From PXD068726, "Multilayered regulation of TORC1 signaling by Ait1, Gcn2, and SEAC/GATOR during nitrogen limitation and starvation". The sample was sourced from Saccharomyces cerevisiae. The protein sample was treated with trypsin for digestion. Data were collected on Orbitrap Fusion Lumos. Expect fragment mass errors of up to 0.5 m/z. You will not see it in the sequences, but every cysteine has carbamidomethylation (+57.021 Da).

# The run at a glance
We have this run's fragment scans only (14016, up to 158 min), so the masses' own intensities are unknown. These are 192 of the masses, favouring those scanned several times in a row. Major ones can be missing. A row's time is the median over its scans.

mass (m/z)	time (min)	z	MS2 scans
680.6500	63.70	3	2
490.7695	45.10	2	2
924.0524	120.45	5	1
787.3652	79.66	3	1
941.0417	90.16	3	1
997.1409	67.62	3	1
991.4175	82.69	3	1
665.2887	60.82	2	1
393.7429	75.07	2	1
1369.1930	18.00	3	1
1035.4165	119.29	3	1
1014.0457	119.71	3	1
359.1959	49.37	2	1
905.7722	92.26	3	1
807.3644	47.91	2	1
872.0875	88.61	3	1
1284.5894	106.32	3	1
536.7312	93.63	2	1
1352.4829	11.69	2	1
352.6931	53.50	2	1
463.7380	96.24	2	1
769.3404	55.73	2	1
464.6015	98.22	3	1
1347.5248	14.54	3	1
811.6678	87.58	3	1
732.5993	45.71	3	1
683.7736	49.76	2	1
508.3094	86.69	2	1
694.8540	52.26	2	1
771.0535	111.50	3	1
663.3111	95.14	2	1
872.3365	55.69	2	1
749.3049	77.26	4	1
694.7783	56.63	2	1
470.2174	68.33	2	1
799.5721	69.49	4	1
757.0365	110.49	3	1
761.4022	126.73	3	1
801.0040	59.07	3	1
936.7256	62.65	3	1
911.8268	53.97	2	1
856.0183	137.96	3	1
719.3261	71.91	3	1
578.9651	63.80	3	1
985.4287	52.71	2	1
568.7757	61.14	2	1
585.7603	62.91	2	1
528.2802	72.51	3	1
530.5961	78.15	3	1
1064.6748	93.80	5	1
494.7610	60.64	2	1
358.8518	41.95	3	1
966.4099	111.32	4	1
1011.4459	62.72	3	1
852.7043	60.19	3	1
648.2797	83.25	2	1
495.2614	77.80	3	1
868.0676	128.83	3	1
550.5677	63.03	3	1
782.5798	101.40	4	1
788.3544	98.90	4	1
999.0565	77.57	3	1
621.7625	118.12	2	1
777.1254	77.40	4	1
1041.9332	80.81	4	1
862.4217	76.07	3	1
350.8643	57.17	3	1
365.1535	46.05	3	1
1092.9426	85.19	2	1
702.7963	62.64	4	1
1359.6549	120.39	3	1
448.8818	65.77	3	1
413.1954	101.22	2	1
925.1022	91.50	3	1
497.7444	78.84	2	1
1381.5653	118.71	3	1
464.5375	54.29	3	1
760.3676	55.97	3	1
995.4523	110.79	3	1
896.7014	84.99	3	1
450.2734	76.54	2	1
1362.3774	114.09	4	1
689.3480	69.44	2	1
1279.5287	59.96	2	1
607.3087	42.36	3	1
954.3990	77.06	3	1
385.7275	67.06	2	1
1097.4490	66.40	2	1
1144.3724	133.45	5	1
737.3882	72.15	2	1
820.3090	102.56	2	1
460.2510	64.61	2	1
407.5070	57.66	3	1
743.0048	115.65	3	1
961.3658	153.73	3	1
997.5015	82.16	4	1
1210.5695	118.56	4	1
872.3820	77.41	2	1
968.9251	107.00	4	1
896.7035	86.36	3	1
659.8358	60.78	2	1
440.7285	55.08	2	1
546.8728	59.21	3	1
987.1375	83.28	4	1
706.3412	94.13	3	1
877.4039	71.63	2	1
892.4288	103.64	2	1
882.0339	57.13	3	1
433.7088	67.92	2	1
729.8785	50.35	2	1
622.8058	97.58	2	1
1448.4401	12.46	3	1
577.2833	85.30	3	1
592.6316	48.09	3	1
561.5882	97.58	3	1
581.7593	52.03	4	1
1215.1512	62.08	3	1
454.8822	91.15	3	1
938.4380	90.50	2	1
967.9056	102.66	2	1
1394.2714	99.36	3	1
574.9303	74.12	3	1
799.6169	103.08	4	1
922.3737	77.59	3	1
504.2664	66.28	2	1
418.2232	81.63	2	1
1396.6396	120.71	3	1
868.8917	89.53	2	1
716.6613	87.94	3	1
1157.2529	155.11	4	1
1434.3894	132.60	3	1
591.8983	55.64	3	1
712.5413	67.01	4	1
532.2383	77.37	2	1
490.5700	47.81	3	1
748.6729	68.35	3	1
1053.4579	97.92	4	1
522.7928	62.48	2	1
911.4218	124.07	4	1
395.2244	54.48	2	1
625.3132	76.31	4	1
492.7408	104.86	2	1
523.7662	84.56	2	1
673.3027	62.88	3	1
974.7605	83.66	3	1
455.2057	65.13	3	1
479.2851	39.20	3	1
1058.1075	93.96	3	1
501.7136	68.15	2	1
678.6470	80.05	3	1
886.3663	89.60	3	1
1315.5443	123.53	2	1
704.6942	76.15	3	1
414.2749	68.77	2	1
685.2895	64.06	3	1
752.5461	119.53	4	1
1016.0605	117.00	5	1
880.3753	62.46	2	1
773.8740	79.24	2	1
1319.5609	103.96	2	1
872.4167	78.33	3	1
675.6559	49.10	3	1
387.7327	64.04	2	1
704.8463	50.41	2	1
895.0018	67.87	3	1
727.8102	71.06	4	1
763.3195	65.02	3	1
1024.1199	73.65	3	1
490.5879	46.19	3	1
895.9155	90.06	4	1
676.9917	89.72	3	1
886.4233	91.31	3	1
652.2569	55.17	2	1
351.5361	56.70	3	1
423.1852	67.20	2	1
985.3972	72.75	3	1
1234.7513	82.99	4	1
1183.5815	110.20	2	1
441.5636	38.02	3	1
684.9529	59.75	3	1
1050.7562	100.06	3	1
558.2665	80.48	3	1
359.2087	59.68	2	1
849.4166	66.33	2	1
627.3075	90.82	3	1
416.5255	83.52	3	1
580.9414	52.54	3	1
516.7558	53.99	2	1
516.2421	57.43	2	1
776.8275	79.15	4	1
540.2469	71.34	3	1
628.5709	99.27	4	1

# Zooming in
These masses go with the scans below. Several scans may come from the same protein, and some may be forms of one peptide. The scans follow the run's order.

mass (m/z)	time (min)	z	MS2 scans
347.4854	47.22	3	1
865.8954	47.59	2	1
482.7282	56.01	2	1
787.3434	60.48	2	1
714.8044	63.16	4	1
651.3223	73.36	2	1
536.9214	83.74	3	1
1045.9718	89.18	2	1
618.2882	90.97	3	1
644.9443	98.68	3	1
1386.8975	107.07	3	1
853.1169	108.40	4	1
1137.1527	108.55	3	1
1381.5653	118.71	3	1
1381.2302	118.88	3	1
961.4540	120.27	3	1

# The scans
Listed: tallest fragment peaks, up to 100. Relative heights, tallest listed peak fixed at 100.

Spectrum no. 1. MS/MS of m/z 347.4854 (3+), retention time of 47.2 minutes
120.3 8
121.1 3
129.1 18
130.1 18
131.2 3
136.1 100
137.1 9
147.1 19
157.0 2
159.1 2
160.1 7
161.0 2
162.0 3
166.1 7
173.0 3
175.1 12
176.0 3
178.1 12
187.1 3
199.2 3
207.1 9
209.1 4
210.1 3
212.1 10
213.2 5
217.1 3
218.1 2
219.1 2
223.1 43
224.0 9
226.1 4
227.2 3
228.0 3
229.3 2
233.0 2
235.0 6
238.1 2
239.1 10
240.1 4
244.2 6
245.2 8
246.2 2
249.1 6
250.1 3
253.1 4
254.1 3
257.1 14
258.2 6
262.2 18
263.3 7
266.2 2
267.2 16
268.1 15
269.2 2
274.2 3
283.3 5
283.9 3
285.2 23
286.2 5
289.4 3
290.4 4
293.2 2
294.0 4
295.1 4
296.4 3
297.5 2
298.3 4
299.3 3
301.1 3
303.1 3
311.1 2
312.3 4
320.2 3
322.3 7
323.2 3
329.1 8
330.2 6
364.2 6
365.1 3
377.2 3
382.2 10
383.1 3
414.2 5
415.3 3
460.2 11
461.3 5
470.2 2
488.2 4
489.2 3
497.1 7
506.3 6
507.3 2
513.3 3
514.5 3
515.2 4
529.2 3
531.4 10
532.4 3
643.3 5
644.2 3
Sequence: SYFHEDDK - 0.95
Protein: Triosephosphate isomerase (TPI1, P00942)
Identified fragments: 120.3 immonium F, 129.1 y1-H2O, 136.1 immonium Y, 147.1 y1, 223.1 a2, 262.2 y2, 377.2 y3, 506.3 y4, 507.3 y4 M+1, 643.3 y5

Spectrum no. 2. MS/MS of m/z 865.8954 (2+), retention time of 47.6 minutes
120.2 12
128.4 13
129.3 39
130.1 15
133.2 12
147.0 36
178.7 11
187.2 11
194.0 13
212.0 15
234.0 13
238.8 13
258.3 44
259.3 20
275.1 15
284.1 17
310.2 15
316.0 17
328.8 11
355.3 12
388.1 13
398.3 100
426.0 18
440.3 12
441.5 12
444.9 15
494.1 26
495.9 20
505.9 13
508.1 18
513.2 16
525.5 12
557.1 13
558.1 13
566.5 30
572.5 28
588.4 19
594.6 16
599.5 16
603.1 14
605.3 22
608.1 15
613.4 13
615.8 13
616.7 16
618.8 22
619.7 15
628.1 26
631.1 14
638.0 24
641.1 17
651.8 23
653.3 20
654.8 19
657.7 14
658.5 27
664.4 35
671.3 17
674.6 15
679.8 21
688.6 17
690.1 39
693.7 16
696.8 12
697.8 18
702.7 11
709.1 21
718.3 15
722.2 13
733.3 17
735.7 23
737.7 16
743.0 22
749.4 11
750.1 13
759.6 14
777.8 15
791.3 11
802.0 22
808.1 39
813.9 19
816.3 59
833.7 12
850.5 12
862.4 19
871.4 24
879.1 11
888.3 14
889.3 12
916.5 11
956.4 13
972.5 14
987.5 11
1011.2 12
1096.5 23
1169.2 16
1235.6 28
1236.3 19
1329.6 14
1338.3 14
Sequence: RSAT[+79.9663]PANSSNGANFQK picked at isotope +1 - 0.70 or RS[+79.9663]ATPANSSNGANFQK picked at isotope +1 - 0.05
The fragments leave the site open.
Protein: ADP-ribosylation factor GTPase-activating protein GCS1 (GCS1, P35197), if the peptide is right
Identified fragments, assuming the first: 120.2 immonium F, 129.3 a1 or y1-H2O, 147.0 y1, 275.1 y2, 398.3 b4-H3PO4, 566.5 b6-H3PO4, 664.4 y6 or b6, 816.3 parent-H3PO4 2+, 1096.5 b12-H3PO4

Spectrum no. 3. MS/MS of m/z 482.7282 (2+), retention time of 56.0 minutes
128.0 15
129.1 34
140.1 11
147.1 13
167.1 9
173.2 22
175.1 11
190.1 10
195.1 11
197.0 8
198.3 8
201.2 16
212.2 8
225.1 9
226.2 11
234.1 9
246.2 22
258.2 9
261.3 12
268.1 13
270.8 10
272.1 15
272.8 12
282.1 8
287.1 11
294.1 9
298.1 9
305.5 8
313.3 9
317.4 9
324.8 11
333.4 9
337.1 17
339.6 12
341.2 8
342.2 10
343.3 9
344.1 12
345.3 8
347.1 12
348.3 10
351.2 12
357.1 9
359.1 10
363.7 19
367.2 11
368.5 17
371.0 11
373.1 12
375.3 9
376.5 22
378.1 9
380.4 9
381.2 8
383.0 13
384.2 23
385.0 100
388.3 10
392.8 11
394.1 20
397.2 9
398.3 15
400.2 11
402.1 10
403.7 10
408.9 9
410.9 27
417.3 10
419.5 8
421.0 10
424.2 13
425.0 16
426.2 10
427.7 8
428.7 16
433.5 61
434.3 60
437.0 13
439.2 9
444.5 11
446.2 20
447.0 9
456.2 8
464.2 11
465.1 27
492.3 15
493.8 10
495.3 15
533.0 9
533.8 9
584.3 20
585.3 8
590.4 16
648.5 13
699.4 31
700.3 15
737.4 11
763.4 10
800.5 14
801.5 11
Sequence: QS[+79.9663]HFLPR - 0.30
Protein: Putative uncharacterized protein YMR245W (YMR245W, Q04019), if the peptide is right
Identified fragments: 175.1 y1, 268.1 a2, 272.1 y2, 385.0 y3, 433.5 parent-H3PO4 2+

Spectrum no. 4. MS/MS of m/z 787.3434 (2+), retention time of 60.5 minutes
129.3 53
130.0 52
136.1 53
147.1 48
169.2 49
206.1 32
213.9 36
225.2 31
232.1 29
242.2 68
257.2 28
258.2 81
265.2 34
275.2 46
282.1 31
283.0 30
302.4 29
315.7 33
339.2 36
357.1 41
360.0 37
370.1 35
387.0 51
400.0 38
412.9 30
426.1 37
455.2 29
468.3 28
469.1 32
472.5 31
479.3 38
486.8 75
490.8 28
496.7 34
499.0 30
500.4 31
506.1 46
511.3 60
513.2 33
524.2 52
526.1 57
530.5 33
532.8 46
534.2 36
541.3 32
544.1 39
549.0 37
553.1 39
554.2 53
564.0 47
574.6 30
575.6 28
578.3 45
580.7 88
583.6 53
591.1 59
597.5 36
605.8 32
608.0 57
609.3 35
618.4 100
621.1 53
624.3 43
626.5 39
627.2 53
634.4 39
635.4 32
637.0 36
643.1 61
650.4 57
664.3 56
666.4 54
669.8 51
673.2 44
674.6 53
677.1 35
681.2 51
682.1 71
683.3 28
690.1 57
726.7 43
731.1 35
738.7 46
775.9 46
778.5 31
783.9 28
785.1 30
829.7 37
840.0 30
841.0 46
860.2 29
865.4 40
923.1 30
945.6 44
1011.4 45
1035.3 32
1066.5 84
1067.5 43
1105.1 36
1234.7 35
Sequence: SAT[+79.9663]PANSSNGANFQK - 0.60 or S[+79.9663]ATPANSSNGANFQK - 0.30
The fragments leave the site open.
Protein: ADP-ribosylation factor GTPase-activating protein GCS1 (GCS1, P35197)
Identified fragments, assuming the first: 147.1 y1, 242.2 b3-H3PO4, 257.2 y2-H2O, 275.2 y2, 339.2 b4-H3PO4, 524.2 b6-H3PO4, 664.3 y6, 738.7 parent-H3PO4 2+, 865.4 y8, 1066.5 y10, 1067.5 y10 M+1, 1234.7 y12

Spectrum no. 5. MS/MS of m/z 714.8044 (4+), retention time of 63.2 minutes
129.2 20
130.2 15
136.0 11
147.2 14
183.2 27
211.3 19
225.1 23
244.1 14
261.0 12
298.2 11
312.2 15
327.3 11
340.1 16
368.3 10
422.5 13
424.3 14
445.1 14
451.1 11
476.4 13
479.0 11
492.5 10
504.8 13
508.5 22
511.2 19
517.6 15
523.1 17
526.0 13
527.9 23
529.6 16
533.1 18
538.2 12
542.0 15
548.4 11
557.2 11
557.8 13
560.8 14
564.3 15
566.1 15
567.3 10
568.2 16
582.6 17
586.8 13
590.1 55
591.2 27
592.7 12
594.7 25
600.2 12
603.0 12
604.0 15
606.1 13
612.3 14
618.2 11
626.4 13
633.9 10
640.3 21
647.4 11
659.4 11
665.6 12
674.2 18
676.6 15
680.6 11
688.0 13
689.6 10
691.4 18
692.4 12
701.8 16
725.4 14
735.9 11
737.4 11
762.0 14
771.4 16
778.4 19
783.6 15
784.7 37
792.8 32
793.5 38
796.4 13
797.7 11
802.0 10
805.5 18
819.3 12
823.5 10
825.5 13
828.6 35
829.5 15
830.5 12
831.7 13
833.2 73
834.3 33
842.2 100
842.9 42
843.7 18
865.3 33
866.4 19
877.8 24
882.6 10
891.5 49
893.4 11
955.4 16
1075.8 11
Sequence: HSDS[+79.9663]YSDNETNHTNVPISSTGGTNNK - 0.50 or HSDSYS[+79.9663]DNETNHTNVPISSTGGTNNK - 0.35 or HSDSY[+79.9663]SDNETNHTNVPISSTGGTNNK - 0.05
The fragments leave the site open.
Protein: Transposon Ty1-GR3 Gag-Pol polyprotein (TY1B-GR3, Q12316) (or a close relative)
Identified fragments, assuming the first: 136.0 immonium Y, 147.2 y1, 225.1 b2, 261.0 y2, 340.1 b3, 476.4 y4, 533.1 y5, 590.1 y6, 591.2 y6 M+1, 691.4 y7, 735.9 b13-H3PO4 2+, 778.4 y8, 784.7 b13 2+, 792.8 b14-H3PO4 2+, 842.2 b14 2+ or b15-H3PO4 2+, 865.3 y9, 866.4 y9 M+1, 891.5 b15 2+

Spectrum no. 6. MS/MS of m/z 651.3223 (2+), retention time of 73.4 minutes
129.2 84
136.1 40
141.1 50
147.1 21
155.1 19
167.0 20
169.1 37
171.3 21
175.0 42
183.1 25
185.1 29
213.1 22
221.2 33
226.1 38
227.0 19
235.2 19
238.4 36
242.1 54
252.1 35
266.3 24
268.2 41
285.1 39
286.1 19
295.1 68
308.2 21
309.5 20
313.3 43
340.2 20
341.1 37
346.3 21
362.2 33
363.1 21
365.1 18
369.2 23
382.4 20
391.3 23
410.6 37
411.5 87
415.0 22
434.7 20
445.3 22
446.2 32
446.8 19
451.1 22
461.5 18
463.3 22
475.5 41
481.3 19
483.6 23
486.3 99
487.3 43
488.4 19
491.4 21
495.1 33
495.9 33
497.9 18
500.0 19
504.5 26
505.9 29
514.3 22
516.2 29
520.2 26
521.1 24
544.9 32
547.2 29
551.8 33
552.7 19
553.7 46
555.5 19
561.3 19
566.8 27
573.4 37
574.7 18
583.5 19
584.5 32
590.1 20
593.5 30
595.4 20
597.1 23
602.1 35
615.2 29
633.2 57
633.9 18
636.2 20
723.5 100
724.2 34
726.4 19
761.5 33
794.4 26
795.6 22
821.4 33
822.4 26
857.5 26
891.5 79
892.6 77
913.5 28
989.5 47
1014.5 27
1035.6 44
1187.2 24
Sequence: APGSPAPAS[+79.9663]PTIR - 0.98
Protein: N-alpha-acetyltransferase 40 (NAT4, Q04751)
Identified fragments: 141.1 a2, 169.1 b2, 175.0 y1, 226.1 b3, 295.1 b4-H2O, 313.3 b4, 382.4 a5, 411.5 y7 2+, 463.3 b6-H2O, 481.3 b6, 486.3 y4, 487.3 y4 M+1, 602.1 parent-H3PO4 2+, 723.5 y7-H3PO4, 794.4 y8-H3PO4, 821.4 y7, 891.5 y9-H3PO4, 913.5 b10, 989.5 y9, 1014.5 b11, 1035.6 y11-H3PO4

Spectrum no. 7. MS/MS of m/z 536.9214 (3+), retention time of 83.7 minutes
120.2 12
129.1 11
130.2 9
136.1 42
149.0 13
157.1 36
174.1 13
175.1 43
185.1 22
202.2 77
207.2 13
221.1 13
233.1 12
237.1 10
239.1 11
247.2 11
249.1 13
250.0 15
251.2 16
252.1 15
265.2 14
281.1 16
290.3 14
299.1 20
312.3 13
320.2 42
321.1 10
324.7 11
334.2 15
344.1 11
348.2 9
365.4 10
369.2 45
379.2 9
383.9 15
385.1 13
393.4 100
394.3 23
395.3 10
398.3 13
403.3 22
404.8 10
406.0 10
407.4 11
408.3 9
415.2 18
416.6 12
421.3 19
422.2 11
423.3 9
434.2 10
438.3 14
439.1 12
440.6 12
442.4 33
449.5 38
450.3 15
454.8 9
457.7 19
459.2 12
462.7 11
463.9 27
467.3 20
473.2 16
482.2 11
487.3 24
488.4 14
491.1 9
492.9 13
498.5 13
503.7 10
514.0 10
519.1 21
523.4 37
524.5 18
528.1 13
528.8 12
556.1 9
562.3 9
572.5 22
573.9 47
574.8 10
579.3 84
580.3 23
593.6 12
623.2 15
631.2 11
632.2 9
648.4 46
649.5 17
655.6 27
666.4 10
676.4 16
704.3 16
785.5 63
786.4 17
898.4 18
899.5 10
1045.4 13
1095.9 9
Sequence: SNYTFLHS[+79.9663]PLGHR - 0.99
Protein: Protein STE5 (STE5, P32917)
Identified fragments: 120.2 immonium F, 136.1 immonium Y, 157.1 y1-H2O or y2 2+, 174.1 a2, 175.1 y1, 185.1 b2-NH3 or y3 2+, 202.2 b2, 312.3 y2, 348.2 b3-NH3, 369.2 y3, 393.4 y7-H3PO4 2+, 442.4 y7 2+, 482.2 y4, 523.4 y9-H3PO4 2+, 572.5 y9 2+, 573.9 y10-H3PO4 2+, 579.3 y5, 580.3 y5 M+1, 704.3 y11 2+

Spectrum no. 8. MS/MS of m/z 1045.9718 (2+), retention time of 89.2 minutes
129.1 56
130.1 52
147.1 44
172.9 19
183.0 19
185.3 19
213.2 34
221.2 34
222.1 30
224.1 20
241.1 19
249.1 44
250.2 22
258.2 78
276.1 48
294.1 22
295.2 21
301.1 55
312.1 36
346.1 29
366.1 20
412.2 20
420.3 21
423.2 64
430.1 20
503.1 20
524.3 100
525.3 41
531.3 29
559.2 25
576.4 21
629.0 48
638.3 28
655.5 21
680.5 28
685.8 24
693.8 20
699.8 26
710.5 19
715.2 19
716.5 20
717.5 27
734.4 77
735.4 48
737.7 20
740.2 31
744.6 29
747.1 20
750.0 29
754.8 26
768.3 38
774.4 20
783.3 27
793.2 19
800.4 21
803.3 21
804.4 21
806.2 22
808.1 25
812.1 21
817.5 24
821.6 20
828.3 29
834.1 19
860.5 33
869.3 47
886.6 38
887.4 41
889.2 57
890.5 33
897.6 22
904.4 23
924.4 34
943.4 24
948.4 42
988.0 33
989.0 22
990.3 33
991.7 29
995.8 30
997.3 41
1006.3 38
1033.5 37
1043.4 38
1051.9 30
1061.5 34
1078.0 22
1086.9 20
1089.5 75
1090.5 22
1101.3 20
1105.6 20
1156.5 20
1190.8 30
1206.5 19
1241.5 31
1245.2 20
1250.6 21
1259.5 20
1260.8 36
Sequence: KGDEESGADTVTS[+79.9663]PITFEK - 0.80 or KGDEESGADTVT[+79.9663]SPITFEK - 0.15
The fragments leave the site open.
Protein: Glutamine sensor PIB2 (PIB2, P53191)
Identified fragments, assuming the first: 129.1 y1-H2O, 147.1 y1, 276.1 y2, 301.1 b3, 412.2 b4-H2O, 423.2 y3, 430.1 b4, 524.3 y4, 525.3 y4 M+1, 531.3 a5, 559.2 b5, 734.4 y6, 735.4 y6 M+1, 774.4 b8, 803.3 y7-H3PO4, 889.2 b9, 904.4 y8-H3PO4, 990.3 b10, 997.3 parent-H3PO4 2+, 1089.5 b11, 1090.5 b11 M+1, 1259.5 b13-H3PO4

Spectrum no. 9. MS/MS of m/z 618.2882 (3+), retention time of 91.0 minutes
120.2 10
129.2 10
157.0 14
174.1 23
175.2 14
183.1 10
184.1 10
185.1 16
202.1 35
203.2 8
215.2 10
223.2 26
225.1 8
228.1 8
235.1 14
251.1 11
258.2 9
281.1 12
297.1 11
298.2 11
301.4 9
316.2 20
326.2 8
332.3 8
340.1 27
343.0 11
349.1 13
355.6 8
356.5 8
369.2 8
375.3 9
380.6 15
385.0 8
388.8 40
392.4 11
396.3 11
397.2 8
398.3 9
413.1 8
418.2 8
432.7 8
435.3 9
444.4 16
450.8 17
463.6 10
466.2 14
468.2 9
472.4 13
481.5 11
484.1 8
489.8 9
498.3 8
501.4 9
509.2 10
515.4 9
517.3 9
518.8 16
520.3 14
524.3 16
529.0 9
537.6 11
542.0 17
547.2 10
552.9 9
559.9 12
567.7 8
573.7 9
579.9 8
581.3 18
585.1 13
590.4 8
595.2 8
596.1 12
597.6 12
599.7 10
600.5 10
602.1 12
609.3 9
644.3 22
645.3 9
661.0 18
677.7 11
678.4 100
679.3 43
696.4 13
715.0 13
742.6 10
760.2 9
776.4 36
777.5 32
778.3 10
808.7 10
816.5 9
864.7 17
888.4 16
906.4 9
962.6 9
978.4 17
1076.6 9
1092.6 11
Sequence: NSNNSFLNSVPHSVT[+79.9663]R - 0.65 or NSNNSFLNSVPHS[+79.9663]VTR - 0.30
The fragments leave the site open.
Protein: Serine/threonine-protein kinase SKY1 (SKY1, Q03656)
Identified fragments, assuming the first: 120.2 immonium F, 175.2 y1, 185.1 b2-NH3, 202.1 b2, 228.1 y3 2+, 258.2 y2-H3PO4, 298.2 b3-H2O, 316.2 b3, 388.8 y6 2+, 413.1 b4-NH3, 432.7 y8-H3PO4 2+, 444.4 y4-H3PO4, 489.8 b9 2+ or y9-H3PO4 2+, 517.3 b5, 524.3 y4-H2O, 581.3 y5-H3PO4, 678.4 y6-H3PO4, 679.3 y5, 776.4 y6, 978.4 b9, 1076.6 y9

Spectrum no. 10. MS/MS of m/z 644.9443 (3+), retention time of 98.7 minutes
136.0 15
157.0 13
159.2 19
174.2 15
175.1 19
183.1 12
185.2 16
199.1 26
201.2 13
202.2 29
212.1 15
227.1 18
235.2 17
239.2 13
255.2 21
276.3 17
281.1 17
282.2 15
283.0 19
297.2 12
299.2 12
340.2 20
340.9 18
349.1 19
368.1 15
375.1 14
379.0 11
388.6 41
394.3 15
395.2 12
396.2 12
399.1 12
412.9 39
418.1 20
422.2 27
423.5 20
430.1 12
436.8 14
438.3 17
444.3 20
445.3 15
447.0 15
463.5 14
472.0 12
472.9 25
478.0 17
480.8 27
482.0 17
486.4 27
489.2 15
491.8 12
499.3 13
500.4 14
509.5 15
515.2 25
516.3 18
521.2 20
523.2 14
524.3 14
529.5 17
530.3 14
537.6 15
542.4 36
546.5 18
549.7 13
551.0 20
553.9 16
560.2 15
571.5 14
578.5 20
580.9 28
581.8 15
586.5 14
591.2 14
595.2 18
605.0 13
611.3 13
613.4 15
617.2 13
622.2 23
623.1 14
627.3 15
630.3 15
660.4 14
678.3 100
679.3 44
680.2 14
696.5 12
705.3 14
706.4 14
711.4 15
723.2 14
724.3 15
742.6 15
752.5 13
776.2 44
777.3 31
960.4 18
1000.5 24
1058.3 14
Sequence: NSNNSFLNS[+79.9663]VPHS[+79.9663]VTR - 0.55 or NSNNS[+79.9663]FLNSVPHS[+79.9663]VTR - 0.15 or NSNNSFLNS[+79.9663]VPHSVT[+79.9663]R - 0.15 or NS[+79.9663]NNSFLNSVPHS[+79.9663]VTR - 0.10
The fragments leave the site open.
Protein: Serine/threonine-protein kinase SKY1 (SKY1, Q03656)
Identified fragments, assuming the first: 174.2 a2, 175.1 y1, 202.2 b2, 276.3 y2, 375.1 y3, 388.6 y6 2+, 430.1 b4, 444.3 y4-H3PO4, 480.8 b9-H3PO4 2+, 542.4 y4, 678.3 y6-H3PO4, 696.5 b12 2+, 752.5 y12 2+, 776.2 y6

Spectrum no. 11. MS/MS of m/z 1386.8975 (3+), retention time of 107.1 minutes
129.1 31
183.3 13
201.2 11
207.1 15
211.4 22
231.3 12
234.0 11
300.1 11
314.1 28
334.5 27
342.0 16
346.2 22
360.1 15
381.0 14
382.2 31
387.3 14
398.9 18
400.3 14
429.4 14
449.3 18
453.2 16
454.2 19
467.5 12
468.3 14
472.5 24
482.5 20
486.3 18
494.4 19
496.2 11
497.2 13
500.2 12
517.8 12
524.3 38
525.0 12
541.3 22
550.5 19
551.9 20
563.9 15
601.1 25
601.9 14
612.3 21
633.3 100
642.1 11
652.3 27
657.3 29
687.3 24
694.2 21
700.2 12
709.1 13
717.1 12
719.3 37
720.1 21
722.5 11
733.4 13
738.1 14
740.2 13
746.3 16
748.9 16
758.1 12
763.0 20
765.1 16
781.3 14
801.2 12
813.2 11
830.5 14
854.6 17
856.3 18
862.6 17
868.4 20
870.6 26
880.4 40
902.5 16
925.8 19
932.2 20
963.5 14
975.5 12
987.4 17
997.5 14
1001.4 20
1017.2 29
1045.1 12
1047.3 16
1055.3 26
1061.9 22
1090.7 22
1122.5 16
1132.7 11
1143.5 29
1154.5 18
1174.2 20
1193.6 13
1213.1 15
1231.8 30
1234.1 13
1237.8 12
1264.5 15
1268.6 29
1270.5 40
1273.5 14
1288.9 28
Sequence: DHEAAVASVT[+79.9663]AADNDDPM[+15.9949]DIDDTDADTDAENLDPSSQSK picked at isotope +1 - 0.55 or DHEAAVASVTAADNDDPM[+15.9949]DIDDTDADT[+79.9663]DAENLDPSSQSK picked at isotope +1 - 0.20 or DHEAAVAS[+79.9663]VTAADNDDPM[+15.9949]DIDDTDADTDAENLDPSSQSK picked at isotope +1 - 0.10
The fragments leave the site open.
Protein: Protein phosphatase 2C homolog 2 (PTC2, P39966)
Identified fragments, assuming the first: 129.1 y1-H2O, 234.0 y2, 382.2 b3, 449.3 y4, 453.2 b4, 482.5 b10-H3PO4 2+, 517.8 b11-H3PO4 2+, 524.3 b5, 633.3 y6, 717.1 b14 2+, 880.4 b9 or b17 2+, 963.5 b10-H3PO4, 975.5 y9, 1132.7 b11

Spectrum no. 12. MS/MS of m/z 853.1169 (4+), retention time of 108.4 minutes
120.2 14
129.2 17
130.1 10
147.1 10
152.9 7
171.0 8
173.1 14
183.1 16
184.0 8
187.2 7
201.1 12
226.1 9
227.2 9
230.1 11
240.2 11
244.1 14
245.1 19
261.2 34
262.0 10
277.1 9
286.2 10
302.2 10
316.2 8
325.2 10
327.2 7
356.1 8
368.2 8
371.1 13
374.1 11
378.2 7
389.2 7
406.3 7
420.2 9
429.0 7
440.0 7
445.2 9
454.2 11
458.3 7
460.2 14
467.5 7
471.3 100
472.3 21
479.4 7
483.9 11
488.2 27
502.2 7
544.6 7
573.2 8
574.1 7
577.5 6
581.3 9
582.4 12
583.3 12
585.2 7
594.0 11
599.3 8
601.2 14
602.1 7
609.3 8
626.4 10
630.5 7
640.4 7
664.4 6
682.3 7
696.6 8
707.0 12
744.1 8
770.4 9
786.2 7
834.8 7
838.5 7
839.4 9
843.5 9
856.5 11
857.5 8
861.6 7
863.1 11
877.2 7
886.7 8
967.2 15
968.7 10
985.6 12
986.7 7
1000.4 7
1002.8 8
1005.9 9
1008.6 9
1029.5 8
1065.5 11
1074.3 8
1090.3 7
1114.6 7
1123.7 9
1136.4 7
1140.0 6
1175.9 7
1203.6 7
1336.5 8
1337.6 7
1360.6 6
Sequence: ISDEGVAEDEFDKDGDVDNFEES[+79.9663]STQPINK - 0.60 or ISDEGVAEDEFDKDGDVDNFEESS[+79.9663]TQPINK - 0.20 or ISDEGVAEDEFDKDGDVDNFEESST[+79.9663]QPINK - 0.20
The fragments leave the site open.
Protein: Chitin synthase 3 (CHS3, P29465)
Identified fragments, assuming the first: 129.2 y1-H2O, 147.1 y1, 173.1 a2, 183.1 b2-H2O, 201.1 b2, 244.1 y2-NH3, 261.2 y2, 316.2 b3, 374.1 y3, 445.2 b4, 454.2 y4-NH3, 471.3 y4, 472.3 y4 M+1, 502.2 b5, 573.2 a6, 581.3 y5-H2O, 583.3 b6-H2O, 599.3 y5, 601.2 b6, 602.1 b6 M+1, 770.4 y7-NH3, 856.5 y8-H3PO4, 857.5 y8-H3PO4 M+1, 1065.5 y9-H2O, 1114.6 y10-H3PO4, 1360.6 y23-H2O 2+

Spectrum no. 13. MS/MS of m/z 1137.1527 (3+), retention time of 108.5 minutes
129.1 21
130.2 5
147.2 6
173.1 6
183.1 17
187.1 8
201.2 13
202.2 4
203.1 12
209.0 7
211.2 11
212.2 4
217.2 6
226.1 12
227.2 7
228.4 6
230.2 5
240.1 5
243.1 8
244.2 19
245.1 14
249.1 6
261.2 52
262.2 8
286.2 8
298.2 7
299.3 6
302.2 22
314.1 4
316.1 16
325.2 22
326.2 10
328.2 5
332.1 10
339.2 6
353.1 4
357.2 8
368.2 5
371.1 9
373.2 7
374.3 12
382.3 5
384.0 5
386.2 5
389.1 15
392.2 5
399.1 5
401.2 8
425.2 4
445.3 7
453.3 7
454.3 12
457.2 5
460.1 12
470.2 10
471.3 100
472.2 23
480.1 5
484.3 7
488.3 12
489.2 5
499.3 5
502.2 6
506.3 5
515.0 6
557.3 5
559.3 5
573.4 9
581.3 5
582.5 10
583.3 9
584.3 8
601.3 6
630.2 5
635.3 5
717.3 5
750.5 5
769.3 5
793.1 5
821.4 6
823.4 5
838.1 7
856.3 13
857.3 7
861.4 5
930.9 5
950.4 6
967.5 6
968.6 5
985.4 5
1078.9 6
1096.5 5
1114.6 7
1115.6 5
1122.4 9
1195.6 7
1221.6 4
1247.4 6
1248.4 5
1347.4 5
Sequence: ISDEGVAEDEFDKDGDVDNFEESS[+79.9663]TQPINK - 0.55 or ISDEGVAEDEFDKDGDVDNFEES[+79.9663]STQPINK - 0.25 or ISDEGVAEDEFDKDGDVDNFEESST[+79.9663]QPINK - 0.20
The fragments leave the site open.
Protein: Chitin synthase 3 (CHS3, P29465)
Identified fragments, assuming the first: 129.1 y1-H2O, 147.2 y1, 183.1 b2-H2O, 201.2 b2, 243.1 y2-H2O, 244.2 y2-NH3, 261.2 y2, 316.1 b3, 357.2 y3-NH3, 374.3 y3, 445.3 b4, 453.3 y4-H2O, 454.3 y4-NH3, 471.3 y4, 472.2 y4 M+1, 502.2 b5, 573.4 a6, 581.3 y5-H2O, 601.3 b6, 1114.6 y10-H3PO4, 1115.6 y10-H3PO4 M+1

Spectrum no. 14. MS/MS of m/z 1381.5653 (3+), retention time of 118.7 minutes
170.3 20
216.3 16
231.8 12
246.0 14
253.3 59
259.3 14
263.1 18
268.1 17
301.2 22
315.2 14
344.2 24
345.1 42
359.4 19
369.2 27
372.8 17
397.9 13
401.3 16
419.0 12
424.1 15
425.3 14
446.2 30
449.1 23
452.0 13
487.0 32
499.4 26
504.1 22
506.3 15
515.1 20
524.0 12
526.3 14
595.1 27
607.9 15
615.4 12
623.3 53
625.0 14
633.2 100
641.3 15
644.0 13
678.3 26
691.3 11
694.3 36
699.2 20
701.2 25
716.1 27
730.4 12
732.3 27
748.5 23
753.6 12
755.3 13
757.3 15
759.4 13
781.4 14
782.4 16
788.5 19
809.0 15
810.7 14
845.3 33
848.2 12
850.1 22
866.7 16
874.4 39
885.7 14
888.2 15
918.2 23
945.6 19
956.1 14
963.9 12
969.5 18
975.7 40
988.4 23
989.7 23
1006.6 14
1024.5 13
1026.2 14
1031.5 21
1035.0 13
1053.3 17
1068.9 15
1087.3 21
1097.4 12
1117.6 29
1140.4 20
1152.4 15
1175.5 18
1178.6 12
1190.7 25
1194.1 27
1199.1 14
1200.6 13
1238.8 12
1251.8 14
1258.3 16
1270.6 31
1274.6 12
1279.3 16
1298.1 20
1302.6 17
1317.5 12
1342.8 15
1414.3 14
Sequence: DHEAAVASVTAADNDDPMDIDDTDADT[+79.9663]DAENLDPSSQSK picked at isotope +1 - 0.35 or DHEAAVASVT[+79.9663]AADNDDPMDIDDTDADTDAENLDPSSQSK picked at isotope +1 - 0.30 or DHEAAVASVTAADNDDPMDIDDT[+79.9663]DADTDAENLDPSSQSK picked at isotope +1 - 0.15 or DHEAAVAS[+79.9663]VTAADNDDPMDIDDTDADTDAENLDPSSQSK picked at isotope +1 - 0.10
The fragments leave the site open.
Protein: Protein phosphatase 2C homolog 2 (PTC2, P39966)
Identified fragments, assuming the first: 253.3 b2, 344.2 y3-H2O, 449.1 y4, 506.3 b5-H2O, 623.3 b6, 633.2 y6, 694.3 b7, 730.4 y7-H2O, 748.5 y7, 781.4 b8, 975.7 y9, 1175.5 y11

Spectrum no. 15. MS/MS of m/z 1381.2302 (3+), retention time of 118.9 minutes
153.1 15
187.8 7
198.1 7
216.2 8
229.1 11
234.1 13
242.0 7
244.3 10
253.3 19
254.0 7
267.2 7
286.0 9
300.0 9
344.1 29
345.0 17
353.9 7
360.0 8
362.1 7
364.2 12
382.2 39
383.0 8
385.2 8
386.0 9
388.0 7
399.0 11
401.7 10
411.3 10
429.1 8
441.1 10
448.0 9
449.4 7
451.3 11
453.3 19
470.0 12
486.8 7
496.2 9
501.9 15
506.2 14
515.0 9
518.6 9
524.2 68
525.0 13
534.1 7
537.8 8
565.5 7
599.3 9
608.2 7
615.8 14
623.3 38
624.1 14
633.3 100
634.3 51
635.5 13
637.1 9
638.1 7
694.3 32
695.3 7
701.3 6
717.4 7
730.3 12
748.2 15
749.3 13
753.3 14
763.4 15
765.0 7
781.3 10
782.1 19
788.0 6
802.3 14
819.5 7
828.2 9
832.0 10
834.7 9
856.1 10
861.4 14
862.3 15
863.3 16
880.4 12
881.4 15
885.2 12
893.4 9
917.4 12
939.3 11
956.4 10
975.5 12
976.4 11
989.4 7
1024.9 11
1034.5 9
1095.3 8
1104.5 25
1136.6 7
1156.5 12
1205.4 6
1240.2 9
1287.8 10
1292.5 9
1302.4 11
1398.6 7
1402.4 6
Sequence: DHEAAVASVT[+79.9663]AADNDDPMDIDDTDADTDAENLDPSSQSK - 0.45 or DHEAAVASVTAADNDDPMDIDDTDADT[+79.9663]DAENLDPSSQSK - 0.35 or DHEAAVASVTAADNDDPMDIDDT[+79.9663]DADTDAENLDPSSQSK - 0.10
The fragments leave the site open.
Protein: Protein phosphatase 2C homolog 2 (PTC2, P39966)
Identified fragments, assuming the first: 216.2 y2-H2O, 234.1 y2, 362.1 y3, 364.2 b3-H2O, 382.2 b3, 383.0 b3 M+1, 453.3 b4, 506.2 b5-H2O, 524.2 b5, 623.3 b6, 624.1 b6 M+1, 633.3 y6, 634.3 y6 M+1, 694.3 b7, 695.3 b7 M+1, 730.3 y7-H2O, 748.2 y7, 753.3 a8, 763.4 b8-H2O, 781.3 b8, 861.4 y8, 880.4 b9, 975.5 y9, 1034.5 b11-H3PO4, 1104.5 y10

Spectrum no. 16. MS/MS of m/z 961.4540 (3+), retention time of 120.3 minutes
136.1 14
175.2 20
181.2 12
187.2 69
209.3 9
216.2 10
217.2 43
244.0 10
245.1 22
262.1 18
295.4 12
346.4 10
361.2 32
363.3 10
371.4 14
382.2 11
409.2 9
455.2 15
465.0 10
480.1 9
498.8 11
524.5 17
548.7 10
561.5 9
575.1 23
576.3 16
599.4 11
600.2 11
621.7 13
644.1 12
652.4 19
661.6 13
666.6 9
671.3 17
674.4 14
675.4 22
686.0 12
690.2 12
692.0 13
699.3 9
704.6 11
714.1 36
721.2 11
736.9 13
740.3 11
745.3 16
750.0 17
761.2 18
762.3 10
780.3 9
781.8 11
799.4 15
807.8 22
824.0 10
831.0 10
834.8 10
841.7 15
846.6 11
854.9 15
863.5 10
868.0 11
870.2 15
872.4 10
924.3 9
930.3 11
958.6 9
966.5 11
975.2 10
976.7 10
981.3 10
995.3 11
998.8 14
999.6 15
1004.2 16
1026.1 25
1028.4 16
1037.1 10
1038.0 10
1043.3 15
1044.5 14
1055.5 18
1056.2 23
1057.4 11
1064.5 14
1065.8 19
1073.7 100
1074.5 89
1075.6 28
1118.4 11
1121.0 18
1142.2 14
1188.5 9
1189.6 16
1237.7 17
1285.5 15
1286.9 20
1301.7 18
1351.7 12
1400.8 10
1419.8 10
Sequence: TLPFTDDQRS[+79.9663]NPELDPTNSVVDVSR - 0.45 or TLPFT[+79.9663]DDQRSNPELDPTNSVVDVSR - 0.35 or T[+79.9663]LPFTDDQRSNPELDPTNSVVDVSR - 0.15
The fragments leave the site open.
Protein: Glutamine sensor PIB2 (PIB2, P53191)
Identified fragments, assuming the first: 175.2 y1, 187.2 a2, 245.1 y2-NH3, 262.1 y2, 361.2 y3, 575.1 y5, 674.4 y6, 675.4 b6, 1073.7 y10, 1188.5 y11, 1301.7 y12

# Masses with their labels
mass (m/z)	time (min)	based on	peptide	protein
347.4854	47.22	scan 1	SYFHEDDK	TPI1
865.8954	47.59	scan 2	RSAT[+79.9663]PANSSNGANFQK picked at isotope +1 (uncertain)	GCS1, if the peptide is right
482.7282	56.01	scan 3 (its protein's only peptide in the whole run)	QS[+79.9663]HFLPR (only a guess)	YMR245W, if the peptide is right (rests on one peptide)
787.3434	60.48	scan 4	SAT[+79.9663]PANSSNGANFQK (site uncertain)	GCS1
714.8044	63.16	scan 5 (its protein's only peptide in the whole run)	HSDS[+79.9663]YSDNETNHTNVPISSTGGTNNK (site uncertain)	TY1B-GR3 (or a close relative) (rests on one peptide)
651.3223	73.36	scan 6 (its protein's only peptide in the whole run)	APGSPAPAS[+79.9663]PTIR	NAT4 (rests on one peptide)
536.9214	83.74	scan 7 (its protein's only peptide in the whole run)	SNYTFLHS[+79.9663]PLGHR	STE5 (rests on one peptide)
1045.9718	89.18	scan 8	KGDEESGADTVTS[+79.9663]PITFEK (site uncertain)	PIB2
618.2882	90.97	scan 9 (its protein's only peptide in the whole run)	NSNNSFLNSVPHSVT[+79.9663]R (site uncertain)	SKY1 (rests on one peptide)
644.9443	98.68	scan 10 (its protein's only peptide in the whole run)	NSNNSFLNS[+79.9663]VPHS[+79.9663]VTR (site uncertain)	SKY1 (rests on one peptide)
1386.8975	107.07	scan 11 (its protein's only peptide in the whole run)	DHEAAVASVT[+79.9663]AADNDDPM[+15.9949]DIDDTDADTDAENLDPSSQSK picked at isotope +1 (site uncertain)	PTC2 (rests on one peptide)
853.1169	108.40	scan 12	ISDEGVAEDEFDKDGDVDNFEES[+79.9663]STQPINK (site uncertain)	CHS3
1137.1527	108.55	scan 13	ISDEGVAEDEFDKDGDVDNFEESS[+79.9663]TQPINK (site uncertain)	CHS3
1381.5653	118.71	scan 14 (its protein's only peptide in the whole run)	DHEAAVASVTAADNDDPMDIDDTDADT[+79.9663]DAENLDPSSQSK picked at isotope +1 (site uncertain)	PTC2 (rests on one peptide)
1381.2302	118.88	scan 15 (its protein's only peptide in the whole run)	DHEAAVASVT[+79.9663]AADNDDPMDIDDTDADTDAENLDPSSQSK (site uncertain)	PTC2 (rests on one peptide)
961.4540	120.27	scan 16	TLPFTDDQRS[+79.9663]NPELDPTNSVVDVSR (site uncertain)	PIB2

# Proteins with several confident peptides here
- Scans 8 and 16: 2 peptides of Glutamine sensor PIB2 (PIB2, P53191). These scans cover residues 41-59 and 156-180 of its 635 residues.